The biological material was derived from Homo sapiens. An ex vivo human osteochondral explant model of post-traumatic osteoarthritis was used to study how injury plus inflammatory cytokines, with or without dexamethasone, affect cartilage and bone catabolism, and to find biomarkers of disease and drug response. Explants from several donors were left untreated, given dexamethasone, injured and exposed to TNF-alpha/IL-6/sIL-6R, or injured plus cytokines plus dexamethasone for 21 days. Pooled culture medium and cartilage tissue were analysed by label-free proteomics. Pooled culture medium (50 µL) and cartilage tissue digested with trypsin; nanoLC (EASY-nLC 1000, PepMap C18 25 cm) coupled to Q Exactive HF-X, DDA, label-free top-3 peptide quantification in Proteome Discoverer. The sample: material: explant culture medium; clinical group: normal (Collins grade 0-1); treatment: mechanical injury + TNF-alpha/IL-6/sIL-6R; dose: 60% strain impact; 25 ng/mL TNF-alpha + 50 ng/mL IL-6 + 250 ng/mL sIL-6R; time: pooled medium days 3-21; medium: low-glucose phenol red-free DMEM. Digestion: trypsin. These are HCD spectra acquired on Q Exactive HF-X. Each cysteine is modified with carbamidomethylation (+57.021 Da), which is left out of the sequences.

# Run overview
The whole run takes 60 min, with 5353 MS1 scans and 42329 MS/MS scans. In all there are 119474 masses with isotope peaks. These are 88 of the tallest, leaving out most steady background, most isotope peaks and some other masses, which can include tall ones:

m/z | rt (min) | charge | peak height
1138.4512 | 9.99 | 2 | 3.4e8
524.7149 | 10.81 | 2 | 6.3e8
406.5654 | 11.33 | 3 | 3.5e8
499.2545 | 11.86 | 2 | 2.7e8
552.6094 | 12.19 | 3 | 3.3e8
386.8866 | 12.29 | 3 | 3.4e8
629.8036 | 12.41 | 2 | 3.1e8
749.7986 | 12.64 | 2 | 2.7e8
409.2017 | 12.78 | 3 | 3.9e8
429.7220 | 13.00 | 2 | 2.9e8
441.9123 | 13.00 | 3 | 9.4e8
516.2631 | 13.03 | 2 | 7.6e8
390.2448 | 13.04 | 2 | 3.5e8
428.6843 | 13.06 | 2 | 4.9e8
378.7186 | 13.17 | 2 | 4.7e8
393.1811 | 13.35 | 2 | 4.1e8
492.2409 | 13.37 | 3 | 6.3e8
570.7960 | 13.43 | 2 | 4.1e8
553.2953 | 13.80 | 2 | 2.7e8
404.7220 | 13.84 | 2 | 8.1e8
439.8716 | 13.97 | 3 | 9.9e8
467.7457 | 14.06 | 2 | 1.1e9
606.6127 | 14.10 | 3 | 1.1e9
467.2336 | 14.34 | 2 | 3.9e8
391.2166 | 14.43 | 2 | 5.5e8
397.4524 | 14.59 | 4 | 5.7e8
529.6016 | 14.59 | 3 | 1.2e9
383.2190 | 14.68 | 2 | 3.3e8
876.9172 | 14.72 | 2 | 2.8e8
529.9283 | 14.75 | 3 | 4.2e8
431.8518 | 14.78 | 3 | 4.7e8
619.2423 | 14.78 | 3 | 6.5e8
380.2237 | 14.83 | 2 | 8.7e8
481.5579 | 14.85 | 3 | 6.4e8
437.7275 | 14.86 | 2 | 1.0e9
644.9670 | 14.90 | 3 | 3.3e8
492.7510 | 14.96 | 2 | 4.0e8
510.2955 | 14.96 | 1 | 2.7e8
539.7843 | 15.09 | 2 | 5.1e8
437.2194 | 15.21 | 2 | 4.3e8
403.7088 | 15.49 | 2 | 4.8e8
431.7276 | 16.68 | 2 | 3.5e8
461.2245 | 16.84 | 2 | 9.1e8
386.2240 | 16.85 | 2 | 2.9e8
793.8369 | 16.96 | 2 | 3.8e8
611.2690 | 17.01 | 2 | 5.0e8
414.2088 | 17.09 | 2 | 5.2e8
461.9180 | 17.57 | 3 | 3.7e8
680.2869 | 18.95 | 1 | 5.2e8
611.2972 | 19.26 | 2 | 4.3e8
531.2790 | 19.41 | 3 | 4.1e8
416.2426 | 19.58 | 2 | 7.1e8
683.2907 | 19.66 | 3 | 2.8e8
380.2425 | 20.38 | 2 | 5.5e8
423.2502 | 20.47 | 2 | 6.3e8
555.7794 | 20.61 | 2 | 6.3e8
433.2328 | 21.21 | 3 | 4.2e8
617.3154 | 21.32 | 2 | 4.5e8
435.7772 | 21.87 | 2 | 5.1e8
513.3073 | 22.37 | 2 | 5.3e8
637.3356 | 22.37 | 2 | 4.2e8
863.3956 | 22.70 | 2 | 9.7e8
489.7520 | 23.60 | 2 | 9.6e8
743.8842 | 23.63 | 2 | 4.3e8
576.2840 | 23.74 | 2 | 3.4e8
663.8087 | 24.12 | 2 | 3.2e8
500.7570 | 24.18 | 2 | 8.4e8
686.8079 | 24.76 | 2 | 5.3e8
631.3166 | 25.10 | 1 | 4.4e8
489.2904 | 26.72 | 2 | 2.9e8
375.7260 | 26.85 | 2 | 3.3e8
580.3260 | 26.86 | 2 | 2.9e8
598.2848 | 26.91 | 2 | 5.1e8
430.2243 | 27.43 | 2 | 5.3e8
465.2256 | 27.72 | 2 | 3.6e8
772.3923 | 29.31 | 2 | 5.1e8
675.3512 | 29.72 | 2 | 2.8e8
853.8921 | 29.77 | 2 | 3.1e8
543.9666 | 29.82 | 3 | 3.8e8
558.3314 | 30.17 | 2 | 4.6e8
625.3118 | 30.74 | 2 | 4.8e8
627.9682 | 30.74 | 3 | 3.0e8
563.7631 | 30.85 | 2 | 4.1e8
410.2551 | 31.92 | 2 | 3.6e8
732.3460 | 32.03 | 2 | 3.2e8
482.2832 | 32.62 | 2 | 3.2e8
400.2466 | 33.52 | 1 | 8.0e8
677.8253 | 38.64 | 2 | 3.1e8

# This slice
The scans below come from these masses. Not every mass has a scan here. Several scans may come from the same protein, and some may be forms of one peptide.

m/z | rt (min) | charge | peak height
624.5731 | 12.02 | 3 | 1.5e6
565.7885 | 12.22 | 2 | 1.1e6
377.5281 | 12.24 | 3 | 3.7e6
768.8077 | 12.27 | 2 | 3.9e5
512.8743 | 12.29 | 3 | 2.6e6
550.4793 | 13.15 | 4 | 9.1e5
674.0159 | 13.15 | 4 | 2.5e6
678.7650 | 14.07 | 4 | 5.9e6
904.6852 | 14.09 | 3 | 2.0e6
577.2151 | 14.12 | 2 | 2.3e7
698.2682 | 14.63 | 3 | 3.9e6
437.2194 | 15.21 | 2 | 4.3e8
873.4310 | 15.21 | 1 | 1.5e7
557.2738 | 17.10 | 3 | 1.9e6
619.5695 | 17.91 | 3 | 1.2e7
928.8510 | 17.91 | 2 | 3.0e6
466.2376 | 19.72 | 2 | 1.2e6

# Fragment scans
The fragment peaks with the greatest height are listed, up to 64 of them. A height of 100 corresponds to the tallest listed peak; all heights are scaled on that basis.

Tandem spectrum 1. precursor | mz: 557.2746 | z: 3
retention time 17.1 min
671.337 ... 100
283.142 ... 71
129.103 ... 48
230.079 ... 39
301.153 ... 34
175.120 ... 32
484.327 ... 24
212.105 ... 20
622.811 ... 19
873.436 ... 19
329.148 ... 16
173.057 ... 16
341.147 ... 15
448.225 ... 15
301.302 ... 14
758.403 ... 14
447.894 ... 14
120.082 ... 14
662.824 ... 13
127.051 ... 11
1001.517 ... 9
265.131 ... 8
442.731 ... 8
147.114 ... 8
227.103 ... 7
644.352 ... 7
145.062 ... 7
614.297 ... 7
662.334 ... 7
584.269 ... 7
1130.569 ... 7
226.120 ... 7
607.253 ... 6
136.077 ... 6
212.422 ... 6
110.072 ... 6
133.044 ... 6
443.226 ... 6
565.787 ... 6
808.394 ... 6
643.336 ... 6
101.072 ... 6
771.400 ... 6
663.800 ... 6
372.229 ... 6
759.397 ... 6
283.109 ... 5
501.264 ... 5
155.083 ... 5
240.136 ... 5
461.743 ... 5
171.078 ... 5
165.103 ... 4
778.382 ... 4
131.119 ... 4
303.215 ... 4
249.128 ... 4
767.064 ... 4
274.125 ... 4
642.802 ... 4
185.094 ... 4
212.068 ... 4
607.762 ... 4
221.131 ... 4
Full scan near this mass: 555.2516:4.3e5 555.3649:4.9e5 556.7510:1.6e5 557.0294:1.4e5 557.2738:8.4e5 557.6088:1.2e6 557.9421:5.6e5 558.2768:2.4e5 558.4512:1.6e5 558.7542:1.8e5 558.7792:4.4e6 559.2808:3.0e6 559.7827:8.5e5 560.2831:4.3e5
Ions assigned:
m/z 671.337: y11(2+)
m/z 230.079: b3
m/z 301.153: a4
m/z 175.120: y1
m/z 484.327: y4
m/z 212.105: internal PN
m/z 622.811: y10(2+)
m/z 873.436: y7
m/z 329.148: b4
m/z 173.057: b2
m/z 341.147: internal PNE
m/z 758.403: y6
m/z 662.824: y11-NH3(2+)
m/z 1001.517: y8
m/z 644.352: y5
m/z 145.062: a2
m/z 614.297: y10-NH3(2+)
m/z 662.334: y11-H2O(2+)
m/z 584.269: internal PNEKD
m/z 1130.569: y9
m/z 133.044: imm C(cam)
m/z 565.787: y9(2+)
m/z 501.264: y8(2+)
m/z 212.068: b3-H2O
First choice: GDGVPNEKDNCPLVR
Reliability: confident, 99%

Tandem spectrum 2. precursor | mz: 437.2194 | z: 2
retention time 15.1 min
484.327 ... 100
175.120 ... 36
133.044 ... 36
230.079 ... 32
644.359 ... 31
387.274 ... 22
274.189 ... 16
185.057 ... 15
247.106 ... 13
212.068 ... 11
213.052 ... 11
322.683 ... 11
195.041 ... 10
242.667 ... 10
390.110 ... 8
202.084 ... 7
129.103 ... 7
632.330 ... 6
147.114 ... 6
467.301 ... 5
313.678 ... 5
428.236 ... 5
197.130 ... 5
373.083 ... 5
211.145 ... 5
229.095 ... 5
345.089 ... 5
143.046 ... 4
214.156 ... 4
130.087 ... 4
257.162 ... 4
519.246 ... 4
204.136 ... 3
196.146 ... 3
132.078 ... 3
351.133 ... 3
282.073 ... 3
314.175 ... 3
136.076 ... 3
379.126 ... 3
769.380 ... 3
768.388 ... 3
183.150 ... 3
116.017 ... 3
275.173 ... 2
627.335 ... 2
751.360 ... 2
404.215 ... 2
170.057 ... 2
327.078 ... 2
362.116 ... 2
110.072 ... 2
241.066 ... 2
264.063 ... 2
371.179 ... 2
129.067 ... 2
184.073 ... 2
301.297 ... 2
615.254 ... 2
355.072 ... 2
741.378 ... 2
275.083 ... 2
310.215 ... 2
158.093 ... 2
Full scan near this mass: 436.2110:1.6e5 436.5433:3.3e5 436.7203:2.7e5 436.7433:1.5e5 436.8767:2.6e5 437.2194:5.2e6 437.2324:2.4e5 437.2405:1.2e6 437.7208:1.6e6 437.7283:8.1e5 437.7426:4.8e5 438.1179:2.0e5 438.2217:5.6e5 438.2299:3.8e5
Relative to scan 1, the neutral mass is about 796.38 Da lighter. Shared peaks include scan 1's y1, y4 and y5.
Ions assigned:
m/z 484.327: y4
m/z 175.120: y1
m/z 133.044: imm C(cam)
m/z 230.079: b2
m/z 644.359: y5
m/z 387.274: y3
m/z 274.189: y2
m/z 212.068: b2-H2O
m/z 213.052: b2-NH3
m/z 322.683: y5(2+)
m/z 242.667: y4(2+)
m/z 390.110: b3
m/z 202.084: a2
m/z 467.301: y4-NH3
m/z 373.083: b3-NH3
m/z 211.145: internal PL
m/z 257.162: y2-NH3
m/z 183.150: internal PL-CO
m/z 627.335: y5-NH3
m/z 362.116: a3
m/z 371.179: internal CPL
m/z 741.378: y6-NH3
m/z 275.083: internal NC
m/z 310.215: internal PLV
m/z 158.093: y1-NH3
First choice: DNCPLVR
Reliability: confident, 99%

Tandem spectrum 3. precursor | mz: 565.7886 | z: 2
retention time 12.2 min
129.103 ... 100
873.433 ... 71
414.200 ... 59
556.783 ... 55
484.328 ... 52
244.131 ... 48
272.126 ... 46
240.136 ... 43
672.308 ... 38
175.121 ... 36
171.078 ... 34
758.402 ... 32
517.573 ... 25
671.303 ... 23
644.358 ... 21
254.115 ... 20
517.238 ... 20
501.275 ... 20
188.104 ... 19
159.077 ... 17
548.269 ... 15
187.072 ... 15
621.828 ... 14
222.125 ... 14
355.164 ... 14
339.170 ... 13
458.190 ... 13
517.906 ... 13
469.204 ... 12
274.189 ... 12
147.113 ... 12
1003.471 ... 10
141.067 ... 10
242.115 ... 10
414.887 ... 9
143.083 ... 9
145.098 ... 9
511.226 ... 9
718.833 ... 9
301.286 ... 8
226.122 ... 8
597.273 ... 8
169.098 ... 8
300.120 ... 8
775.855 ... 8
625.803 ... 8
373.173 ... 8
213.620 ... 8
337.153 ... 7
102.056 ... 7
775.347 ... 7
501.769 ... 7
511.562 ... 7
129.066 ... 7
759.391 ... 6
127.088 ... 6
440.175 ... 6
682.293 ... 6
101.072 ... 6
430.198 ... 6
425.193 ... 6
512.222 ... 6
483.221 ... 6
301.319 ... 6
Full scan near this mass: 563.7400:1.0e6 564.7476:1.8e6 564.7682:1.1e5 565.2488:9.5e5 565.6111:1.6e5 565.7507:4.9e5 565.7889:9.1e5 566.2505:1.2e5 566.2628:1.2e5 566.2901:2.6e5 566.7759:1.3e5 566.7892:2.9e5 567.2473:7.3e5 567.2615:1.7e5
Relative to scan 2, this peptide measures about 257.14 Da heavier. Recurring here: scan 2's y1, y2, y4 and y5.
Ions assigned:
m/z 873.433: y7
m/z 556.783: prec-H2O(2+)
m/z 484.328: y4
m/z 240.136: b2-H2O
m/z 175.121: y1
m/z 758.402: y6
m/z 644.358: y5
m/z 501.275: y8(2+)
m/z 355.164: b3-H2O
m/z 469.204: b4-H2O
m/z 274.189: y2
m/z 373.173: b3
m/z 102.056: a1
First choice: EKDNCPLVR
Reliability: confident, 99%

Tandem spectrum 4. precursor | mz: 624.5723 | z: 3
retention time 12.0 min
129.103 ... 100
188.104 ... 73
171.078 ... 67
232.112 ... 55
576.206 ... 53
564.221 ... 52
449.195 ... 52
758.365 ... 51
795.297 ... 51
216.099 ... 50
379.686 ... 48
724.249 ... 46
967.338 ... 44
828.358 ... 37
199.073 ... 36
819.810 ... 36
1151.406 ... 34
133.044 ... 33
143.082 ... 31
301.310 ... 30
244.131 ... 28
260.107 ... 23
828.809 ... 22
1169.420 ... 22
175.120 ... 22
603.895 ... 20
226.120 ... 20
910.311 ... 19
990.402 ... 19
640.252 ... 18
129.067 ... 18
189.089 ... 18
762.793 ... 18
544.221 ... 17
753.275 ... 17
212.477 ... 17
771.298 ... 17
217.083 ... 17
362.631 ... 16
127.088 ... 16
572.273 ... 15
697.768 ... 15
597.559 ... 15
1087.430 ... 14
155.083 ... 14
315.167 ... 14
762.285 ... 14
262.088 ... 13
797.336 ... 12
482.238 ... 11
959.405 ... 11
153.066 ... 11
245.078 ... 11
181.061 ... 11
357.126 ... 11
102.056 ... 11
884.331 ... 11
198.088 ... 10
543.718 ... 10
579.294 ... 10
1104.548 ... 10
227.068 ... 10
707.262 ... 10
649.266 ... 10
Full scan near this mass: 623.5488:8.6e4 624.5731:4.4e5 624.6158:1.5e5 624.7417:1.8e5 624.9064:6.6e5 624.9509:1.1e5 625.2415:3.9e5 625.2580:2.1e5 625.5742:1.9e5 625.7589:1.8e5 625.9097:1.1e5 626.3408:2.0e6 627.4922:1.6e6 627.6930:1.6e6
Ions assigned:
m/z 188.104: a2
m/z 576.206: y9-H2O(2+)
m/z 564.221: y4
m/z 449.195: y3
m/z 795.297: y6
m/z 216.099: b2
m/z 724.249: y5
m/z 967.338: y8
m/z 199.073: b2-NH3
m/z 819.810: y13-H2O(2+)
m/z 1151.406: y9-H2O
m/z 133.044: imm C(cam)
m/z 244.131: internal DK
m/z 828.809: y13(2+)
m/z 1169.420: y9
m/z 175.120: y1
m/z 910.311: y7
m/z 640.252: y10-H2O(2+)
m/z 189.089: internal TD-CO
m/z 762.793: y12-NH3(2+)
m/z 771.298: y12(2+)
m/z 217.083: internal TD
m/z 362.631: y5(2+)
m/z 697.768: y11-H2O(2+)
m/z 762.285: y12-H2O(2+)
m/z 245.078: internal DE
m/z 102.056: imm E
m/z 198.088: b2-H2O
m/z 227.068: internal DE-H2O
m/z 649.266: y10(2+)
First choice: NTDEDKW(+15.99)GDACDNCR
Reliability: probable, 90%

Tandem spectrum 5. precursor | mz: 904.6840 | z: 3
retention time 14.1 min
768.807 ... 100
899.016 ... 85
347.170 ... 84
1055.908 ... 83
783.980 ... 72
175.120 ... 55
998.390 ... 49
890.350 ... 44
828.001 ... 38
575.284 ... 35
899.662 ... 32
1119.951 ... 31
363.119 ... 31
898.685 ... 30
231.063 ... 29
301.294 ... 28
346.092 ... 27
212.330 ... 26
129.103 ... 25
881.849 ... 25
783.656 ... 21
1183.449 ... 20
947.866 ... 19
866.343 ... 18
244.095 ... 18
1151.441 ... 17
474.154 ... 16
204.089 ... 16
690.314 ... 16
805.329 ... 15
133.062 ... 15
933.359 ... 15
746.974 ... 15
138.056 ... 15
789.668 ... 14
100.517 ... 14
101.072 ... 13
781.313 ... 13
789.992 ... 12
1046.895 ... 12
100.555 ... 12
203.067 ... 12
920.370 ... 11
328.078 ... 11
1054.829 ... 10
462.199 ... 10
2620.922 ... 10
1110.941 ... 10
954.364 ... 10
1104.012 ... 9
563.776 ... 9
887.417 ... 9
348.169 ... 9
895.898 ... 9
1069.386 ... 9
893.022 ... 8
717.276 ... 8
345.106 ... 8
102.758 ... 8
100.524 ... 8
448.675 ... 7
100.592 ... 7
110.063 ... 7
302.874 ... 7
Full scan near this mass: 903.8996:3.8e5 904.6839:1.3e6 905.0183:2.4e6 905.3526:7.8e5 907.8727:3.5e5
Ions assigned:
m/z 768.807: y14(2+)
m/z 899.016: prec-NH3(3+)
m/z 347.170: y3
m/z 1055.908: y19(2+)
m/z 175.120: y1
m/z 998.390: y18(2+)
m/z 890.350: y16(2+)
m/z 828.001: y22(3+)
m/z 575.284: y5
m/z 1119.951: y20(2+)
m/z 898.685: prec-H2O(3+)
m/z 231.063: b2
m/z 346.092: b3
m/z 881.849: y16-NH3(2+)
m/z 1183.449: b21(2+)
m/z 947.866: y17(2+)
m/z 866.343: y23(3+)
m/z 244.095: internal DQ
m/z 1151.441: y10
m/z 474.154: b4
m/z 690.314: y6
m/z 805.329: y7
m/z 933.359: b8
m/z 101.072: imm Q
m/z 781.313: b14(2+)
m/z 1046.895: y19-H2O(2+)
m/z 203.067: a2
m/z 920.370: y8
m/z 328.078: b3-H2O
m/z 462.199: y4
m/z 1110.941: y20-H2O(2+)
m/z 954.364: b17(2+)
m/z 1069.386: b19(2+)
m/z 717.276: b6
First choice: N(+0.98)DDQKDTDQDGRGDACDDDIDGDR
Reliability: confident, 98%

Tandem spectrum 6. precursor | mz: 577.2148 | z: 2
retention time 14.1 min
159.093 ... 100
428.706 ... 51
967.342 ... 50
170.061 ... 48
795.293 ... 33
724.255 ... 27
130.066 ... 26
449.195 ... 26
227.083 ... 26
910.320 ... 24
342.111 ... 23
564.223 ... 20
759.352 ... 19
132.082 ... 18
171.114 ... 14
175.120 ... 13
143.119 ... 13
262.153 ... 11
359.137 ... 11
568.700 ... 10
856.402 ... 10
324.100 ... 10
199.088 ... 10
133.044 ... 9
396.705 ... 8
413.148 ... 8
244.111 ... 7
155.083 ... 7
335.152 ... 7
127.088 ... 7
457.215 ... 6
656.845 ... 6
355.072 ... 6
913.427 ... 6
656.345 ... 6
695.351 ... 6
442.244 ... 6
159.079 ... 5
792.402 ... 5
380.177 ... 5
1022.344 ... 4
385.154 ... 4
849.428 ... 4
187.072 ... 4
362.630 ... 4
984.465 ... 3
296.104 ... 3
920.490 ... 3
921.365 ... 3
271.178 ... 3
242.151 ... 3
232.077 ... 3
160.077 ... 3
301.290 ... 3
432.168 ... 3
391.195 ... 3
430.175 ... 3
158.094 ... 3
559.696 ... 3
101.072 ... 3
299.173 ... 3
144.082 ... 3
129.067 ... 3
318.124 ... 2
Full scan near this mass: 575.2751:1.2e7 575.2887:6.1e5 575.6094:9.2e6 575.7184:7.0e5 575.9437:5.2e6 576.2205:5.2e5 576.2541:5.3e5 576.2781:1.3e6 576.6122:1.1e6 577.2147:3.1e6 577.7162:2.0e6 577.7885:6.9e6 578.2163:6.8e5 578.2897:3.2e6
Against scan 4, this peptide measures about 718.28 Da lighter. Shared peaks include that scan's y1, y3, y4, y5, y5(2+), y6, y7 and y8.
Ions assigned:
m/z 159.093: imm W
m/z 967.342: y8
m/z 795.293: y6
m/z 724.255: y5
m/z 449.195: y3
m/z 910.320: y7
m/z 564.223: y4
m/z 175.120: y1
m/z 359.137: b3
m/z 568.700: prec-NH3(2+)
m/z 133.044: imm C(cam)
m/z 244.111: b2
m/z 335.152: y2
m/z 159.079: internal DA-CO
m/z 187.072: internal DA
m/z 362.630: y5(2+)
m/z 232.077: internal AC
m/z 432.168: y3-NH3
m/z 430.175: b4
m/z 158.094: y1-NH3
m/z 318.124: y2-NH3
First choice: WGDACDNCR
Reliability: confident, 99%

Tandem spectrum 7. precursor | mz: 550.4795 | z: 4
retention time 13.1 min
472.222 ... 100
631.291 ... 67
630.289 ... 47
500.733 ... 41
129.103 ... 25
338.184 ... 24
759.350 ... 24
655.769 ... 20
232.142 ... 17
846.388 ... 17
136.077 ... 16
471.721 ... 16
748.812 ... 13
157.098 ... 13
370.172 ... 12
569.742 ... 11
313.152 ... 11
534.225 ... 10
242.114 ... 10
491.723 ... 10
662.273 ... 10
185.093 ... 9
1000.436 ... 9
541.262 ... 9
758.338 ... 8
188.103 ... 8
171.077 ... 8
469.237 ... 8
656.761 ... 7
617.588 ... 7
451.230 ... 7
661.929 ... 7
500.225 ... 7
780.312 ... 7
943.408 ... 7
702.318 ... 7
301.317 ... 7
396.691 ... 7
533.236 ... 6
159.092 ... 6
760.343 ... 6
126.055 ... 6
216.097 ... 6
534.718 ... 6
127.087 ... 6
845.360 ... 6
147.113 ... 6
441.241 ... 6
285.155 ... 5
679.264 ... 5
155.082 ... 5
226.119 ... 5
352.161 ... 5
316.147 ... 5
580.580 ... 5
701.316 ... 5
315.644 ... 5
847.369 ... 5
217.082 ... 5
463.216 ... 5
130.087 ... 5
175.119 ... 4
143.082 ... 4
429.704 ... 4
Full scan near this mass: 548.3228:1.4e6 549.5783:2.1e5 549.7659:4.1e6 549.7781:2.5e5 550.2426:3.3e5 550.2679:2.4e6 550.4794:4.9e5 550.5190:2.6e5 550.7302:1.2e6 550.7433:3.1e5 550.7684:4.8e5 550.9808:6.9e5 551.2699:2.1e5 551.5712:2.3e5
Ions assigned:
m/z 129.103: y1-H2O
m/z 655.769: y11(2+)
m/z 748.812: y12(2+)
m/z 569.742: y9(2+)
m/z 534.225: y8(2+)
m/z 188.103: a2
m/z 661.929: y16(3+)
m/z 396.691: y6(2+)
m/z 159.092: imm W
m/z 216.097: b2
m/z 147.113: y1
m/z 580.580: y14(3+)
m/z 130.087: y1-NH3
First choice: NTDEDKWGDACDNCRSQK
Reliability: probable, 90%

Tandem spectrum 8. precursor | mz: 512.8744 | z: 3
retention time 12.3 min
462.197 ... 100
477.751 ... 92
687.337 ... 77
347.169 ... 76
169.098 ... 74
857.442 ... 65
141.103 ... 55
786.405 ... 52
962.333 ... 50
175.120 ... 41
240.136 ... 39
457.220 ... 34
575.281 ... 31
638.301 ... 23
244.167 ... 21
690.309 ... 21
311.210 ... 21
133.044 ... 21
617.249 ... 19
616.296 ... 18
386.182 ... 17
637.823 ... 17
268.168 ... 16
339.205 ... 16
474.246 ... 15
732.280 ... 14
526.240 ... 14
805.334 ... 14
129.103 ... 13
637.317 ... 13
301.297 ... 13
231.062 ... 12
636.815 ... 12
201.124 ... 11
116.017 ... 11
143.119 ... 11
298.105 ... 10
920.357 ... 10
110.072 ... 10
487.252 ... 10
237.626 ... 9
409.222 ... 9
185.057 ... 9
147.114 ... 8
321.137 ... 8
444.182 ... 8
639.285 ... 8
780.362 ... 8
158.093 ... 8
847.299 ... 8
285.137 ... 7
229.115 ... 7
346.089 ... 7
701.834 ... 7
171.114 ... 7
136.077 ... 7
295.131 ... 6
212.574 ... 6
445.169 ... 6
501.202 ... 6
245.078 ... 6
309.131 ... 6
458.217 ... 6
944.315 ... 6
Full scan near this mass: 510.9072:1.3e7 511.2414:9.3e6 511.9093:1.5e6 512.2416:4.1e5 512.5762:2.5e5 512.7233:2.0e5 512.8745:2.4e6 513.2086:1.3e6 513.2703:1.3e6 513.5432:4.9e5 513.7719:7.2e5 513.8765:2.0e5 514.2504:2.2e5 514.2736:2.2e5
Compared with scan 5, this peptide measures about 1175.43 Da lighter. Shared peaks include that scan's y1, y3, y4, y5, y6, y7 and y8.
Ions assigned:
m/z 462.197: y4
m/z 347.169: y3
m/z 962.333: b9
m/z 175.120: y1
m/z 457.220: b5
m/z 575.281: y5
m/z 690.309: y6
m/z 133.044: imm C(cam)
m/z 617.249: b6
m/z 386.182: b4
m/z 732.280: b7
m/z 805.334: y7
m/z 920.357: y8
m/z 444.182: y4-H2O
m/z 158.093: y1-NH3
m/z 847.299: b8
m/z 229.115: b5(2+)
m/z 346.089: internal DDD
m/z 136.077: b3(2+)
m/z 445.169: y4-NH3
m/z 309.131: b6(2+)
m/z 944.315: b9-H2O
First choice: GRGDACDDDIDGDR
Reliability: confident, 99%

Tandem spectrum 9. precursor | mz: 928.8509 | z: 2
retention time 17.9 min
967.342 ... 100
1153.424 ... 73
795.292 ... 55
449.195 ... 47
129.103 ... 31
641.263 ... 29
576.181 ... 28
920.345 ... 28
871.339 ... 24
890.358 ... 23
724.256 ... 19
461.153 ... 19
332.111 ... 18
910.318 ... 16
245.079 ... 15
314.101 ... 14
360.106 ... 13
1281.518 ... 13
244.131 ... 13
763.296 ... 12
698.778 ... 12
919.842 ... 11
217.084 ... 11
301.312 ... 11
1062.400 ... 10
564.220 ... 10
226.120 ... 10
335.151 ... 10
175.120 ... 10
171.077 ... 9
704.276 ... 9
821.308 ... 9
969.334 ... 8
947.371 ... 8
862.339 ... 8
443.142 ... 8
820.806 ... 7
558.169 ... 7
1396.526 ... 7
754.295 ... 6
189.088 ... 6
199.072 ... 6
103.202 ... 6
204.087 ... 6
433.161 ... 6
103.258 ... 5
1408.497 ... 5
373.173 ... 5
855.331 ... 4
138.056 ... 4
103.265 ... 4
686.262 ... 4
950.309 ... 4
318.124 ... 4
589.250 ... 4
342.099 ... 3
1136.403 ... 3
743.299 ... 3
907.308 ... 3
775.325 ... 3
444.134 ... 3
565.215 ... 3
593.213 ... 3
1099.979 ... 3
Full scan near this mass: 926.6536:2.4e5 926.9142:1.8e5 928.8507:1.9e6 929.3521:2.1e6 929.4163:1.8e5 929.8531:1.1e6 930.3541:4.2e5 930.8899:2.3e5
Relative to scan 4, this peptide measures about 15.01 Da lighter. Shared peaks include scan 4's y1, y3, y4, y5, y6, y7 and y8.
Ions assigned:
m/z 967.342: y8
m/z 1153.424: y9
m/z 795.292: y6
m/z 449.195: y3
m/z 641.263: y10(2+)
m/z 576.181: b5
m/z 920.345: prec-NH3(2+)
m/z 871.339: y14(2+)
m/z 890.358: b7
m/z 724.256: y5
m/z 461.153: b4
m/z 332.111: b3
m/z 910.318: y7
m/z 245.079: internal DE
m/z 314.101: b3-H2O
m/z 360.106: internal DED
m/z 1281.518: y10
m/z 244.131: internal DK
m/z 763.296: y12(2+)
m/z 698.778: y11(2+)
m/z 919.842: prec-H2O(2+)
m/z 217.084: b2
m/z 1062.400: b9
m/z 564.220: y4
m/z 335.151: y2
m/z 175.120: y1
m/z 704.276: b6
m/z 821.308: y13(2+) iso1
m/z 947.371: b8
m/z 862.339: y14-H2O(2+)
m/z 443.142: b4-H2O
m/z 820.806: y13(2+)
m/z 558.169: b5-H2O
m/z 754.295: y12-H2O(2+)
m/z 189.088: a2
m/z 199.072: b2-H2O
m/z 433.161: a4
m/z 1408.497: b12
m/z 373.173: internal EDK
m/z 686.262: b6-H2O
m/z 950.309: y8-NH3
m/z 318.124: y2-NH3
m/z 1136.403: y9-NH3
First choice: N(+0.98)TDEDKWGDACDNCR
Reliability: confident, 99%

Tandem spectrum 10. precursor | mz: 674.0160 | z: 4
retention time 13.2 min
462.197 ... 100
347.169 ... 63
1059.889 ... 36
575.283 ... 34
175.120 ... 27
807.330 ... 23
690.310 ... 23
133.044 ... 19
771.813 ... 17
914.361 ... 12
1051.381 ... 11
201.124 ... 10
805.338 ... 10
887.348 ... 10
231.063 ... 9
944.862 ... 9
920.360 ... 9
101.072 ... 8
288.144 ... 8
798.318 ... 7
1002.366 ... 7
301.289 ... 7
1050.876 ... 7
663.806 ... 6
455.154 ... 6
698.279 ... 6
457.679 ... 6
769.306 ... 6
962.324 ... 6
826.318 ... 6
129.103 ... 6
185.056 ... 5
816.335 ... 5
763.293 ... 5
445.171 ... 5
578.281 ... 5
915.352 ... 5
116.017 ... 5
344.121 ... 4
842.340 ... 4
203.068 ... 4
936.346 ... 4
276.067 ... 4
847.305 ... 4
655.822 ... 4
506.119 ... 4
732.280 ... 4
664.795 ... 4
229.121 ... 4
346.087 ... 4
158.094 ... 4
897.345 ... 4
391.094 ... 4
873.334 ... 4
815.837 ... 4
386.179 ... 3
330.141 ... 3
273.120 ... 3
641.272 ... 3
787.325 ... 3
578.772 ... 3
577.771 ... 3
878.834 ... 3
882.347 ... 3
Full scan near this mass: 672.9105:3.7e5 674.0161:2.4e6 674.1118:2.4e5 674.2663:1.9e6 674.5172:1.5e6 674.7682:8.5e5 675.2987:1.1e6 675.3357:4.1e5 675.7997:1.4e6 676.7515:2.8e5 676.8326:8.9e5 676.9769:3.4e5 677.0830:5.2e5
Ions assigned:
m/z 462.197: y4
m/z 347.169: y3
m/z 1059.889: b19(2+)
m/z 575.283: y5
m/z 175.120: y1
m/z 807.330: b15(2+)
m/z 690.310: y6
m/z 133.044: imm C(cam)
m/z 771.813: b14(2+)
m/z 914.361: b8
m/z 1051.381: b19-NH3(2+)
m/z 201.124: internal DI-CO
m/z 805.338: y7
m/z 887.348: b16(2+)
m/z 231.063: internal DD
m/z 944.862: b17(2+)
m/z 920.360: y8
m/z 101.072: imm Q
m/z 288.144: y5(2+)
m/z 798.318: b15-H2O(2+)
m/z 1002.366: b18(2+)
m/z 1050.876: b19-H2O(2+)
m/z 455.154: b4
m/z 698.279: b6
m/z 457.679: b8(2+)
m/z 826.318: y15(2+)
m/z 763.293: b14-NH3(2+)
m/z 445.171: y4-NH3
m/z 203.068: internal DD-CO
m/z 936.346: b17-NH3(2+)
m/z 276.067: internal CD
m/z 506.119: internal CDDD
m/z 229.121: internal DI
m/z 158.094: y1-NH3
m/z 391.094: internal CDD
m/z 386.179: internal DGRG
m/z 330.141: y3-NH3
m/z 273.120: y2-NH3
m/z 787.325: y7-H2O
m/z 878.834: b16-NH3(2+)
First choice: ND(-18.01)DQKDTDQDGRGDACDDDIDGDR
Reliability: unlikely, 35%
Also possible: NDD(-18.01)QKDTDQDGRGDACDDDIDGDR [unlikely, 35%]; NDDQKD(-18.01)TDQDGRGDACDDDIDGDR [unlikely, 10%]; NDDQKDTD(-18.01)QDGRGDACDDDIDGDR [unlikely, 5%]
Localization is not certain.

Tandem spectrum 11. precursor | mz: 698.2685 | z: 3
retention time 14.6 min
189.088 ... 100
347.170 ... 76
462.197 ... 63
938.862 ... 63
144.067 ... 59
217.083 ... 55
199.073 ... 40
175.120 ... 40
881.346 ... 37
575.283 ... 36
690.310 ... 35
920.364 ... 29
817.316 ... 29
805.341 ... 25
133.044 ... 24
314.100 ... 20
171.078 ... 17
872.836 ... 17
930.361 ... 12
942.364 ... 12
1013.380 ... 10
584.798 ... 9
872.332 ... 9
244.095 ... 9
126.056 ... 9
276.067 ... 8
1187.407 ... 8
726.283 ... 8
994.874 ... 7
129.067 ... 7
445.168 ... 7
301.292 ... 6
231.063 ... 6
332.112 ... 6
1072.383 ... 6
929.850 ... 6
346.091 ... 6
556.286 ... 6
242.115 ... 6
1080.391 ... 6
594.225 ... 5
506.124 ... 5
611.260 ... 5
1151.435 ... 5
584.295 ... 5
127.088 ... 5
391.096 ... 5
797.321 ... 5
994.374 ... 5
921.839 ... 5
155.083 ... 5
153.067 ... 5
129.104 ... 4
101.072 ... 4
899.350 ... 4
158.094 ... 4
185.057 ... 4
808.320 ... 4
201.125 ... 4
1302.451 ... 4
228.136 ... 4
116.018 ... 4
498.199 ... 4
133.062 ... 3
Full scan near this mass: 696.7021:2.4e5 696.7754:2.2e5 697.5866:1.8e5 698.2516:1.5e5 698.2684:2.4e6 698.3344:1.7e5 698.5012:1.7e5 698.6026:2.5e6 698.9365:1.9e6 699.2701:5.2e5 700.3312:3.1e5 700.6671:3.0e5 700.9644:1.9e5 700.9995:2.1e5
Ions assigned:
m/z 189.088: a2
m/z 347.170: y3
m/z 462.197: y4
m/z 938.862: y17(2+)
m/z 217.083: b2
m/z 199.073: b2-H2O
m/z 175.120: y1
m/z 881.346: y16(2+)
m/z 575.283: y5
m/z 690.310: y6
m/z 920.364: y8
m/z 817.316: y15(2+)
m/z 805.341: y7
m/z 133.044: imm C(cam)
m/z 314.100: b3-H2O
m/z 872.836: y16-NH3(2+)
m/z 942.364: b9
m/z 244.095: internal DQ
m/z 276.067: internal CD
m/z 445.168: y4-NH3
m/z 231.063: internal DD
m/z 332.112: b3
m/z 929.850: y17-H2O(2+)
m/z 346.091: internal DDD
m/z 1080.391: y9
m/z 506.124: internal CDDD
m/z 1151.435: y10
m/z 391.096: internal CDD
m/z 101.072: imm Q
m/z 158.094: y1-NH3
m/z 498.199: b10-H2O(2+)
First choice: DTDQD(-18.01)GRGDACDDDIDGDR
Reliability: possible, 45%
Also possible: DTDQDGRGD(-18.01)ACDDDIDGDR [possible, 45%]
Localization is not certain.

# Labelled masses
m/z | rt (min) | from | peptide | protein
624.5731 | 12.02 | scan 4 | NTDEDKW(+15.99)GDACDNCR | COMP
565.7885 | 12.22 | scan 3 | EKDNCPLVR | COMP
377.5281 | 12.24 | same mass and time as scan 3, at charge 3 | EKDNCPLVR | COMP
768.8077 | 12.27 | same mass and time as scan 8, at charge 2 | GRGDACDDDIDGDR | COMP
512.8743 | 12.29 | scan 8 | GRGDACDDDIDGDR | COMP
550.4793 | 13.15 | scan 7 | NTDEDKWGDACDNCRSQK | COMP
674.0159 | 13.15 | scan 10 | ND(-18.01)DQKDTDQDGRGDACDDDIDGDR (site uncertain) | COMP
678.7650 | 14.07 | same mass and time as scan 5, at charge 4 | N(+0.98)DDQKDTDQDGRGDACDDDIDGDR | COMP
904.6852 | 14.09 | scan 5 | N(+0.98)DDQKDTDQDGRGDACDDDIDGDR | COMP
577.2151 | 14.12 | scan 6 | WGDACDNCR | COMP
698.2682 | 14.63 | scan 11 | DTDQD(-18.01)GRGDACDDDIDGDR (site uncertain) | COMP
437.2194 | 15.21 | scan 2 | DNCPLVR | COMP
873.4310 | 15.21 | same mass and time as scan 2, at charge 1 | DNCPLVR | COMP
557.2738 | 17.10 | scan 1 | GDGVPNEKDNCPLVR | COMP
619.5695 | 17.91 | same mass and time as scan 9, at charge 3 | N(+0.98)TDEDKWGDACDNCR | COMP
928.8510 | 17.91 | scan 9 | N(+0.98)TDEDKWGDACDNCR | COMP
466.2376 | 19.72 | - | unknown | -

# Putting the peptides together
- Scans 1, 2, 3, 4, 5, 6, 7, 8, 9, 10 and 11: 9 peptides of Cartilage oligomeric matrix protein (COMP, P49747). These scans cover residues 318-332 and 338-379 of its 757 residues.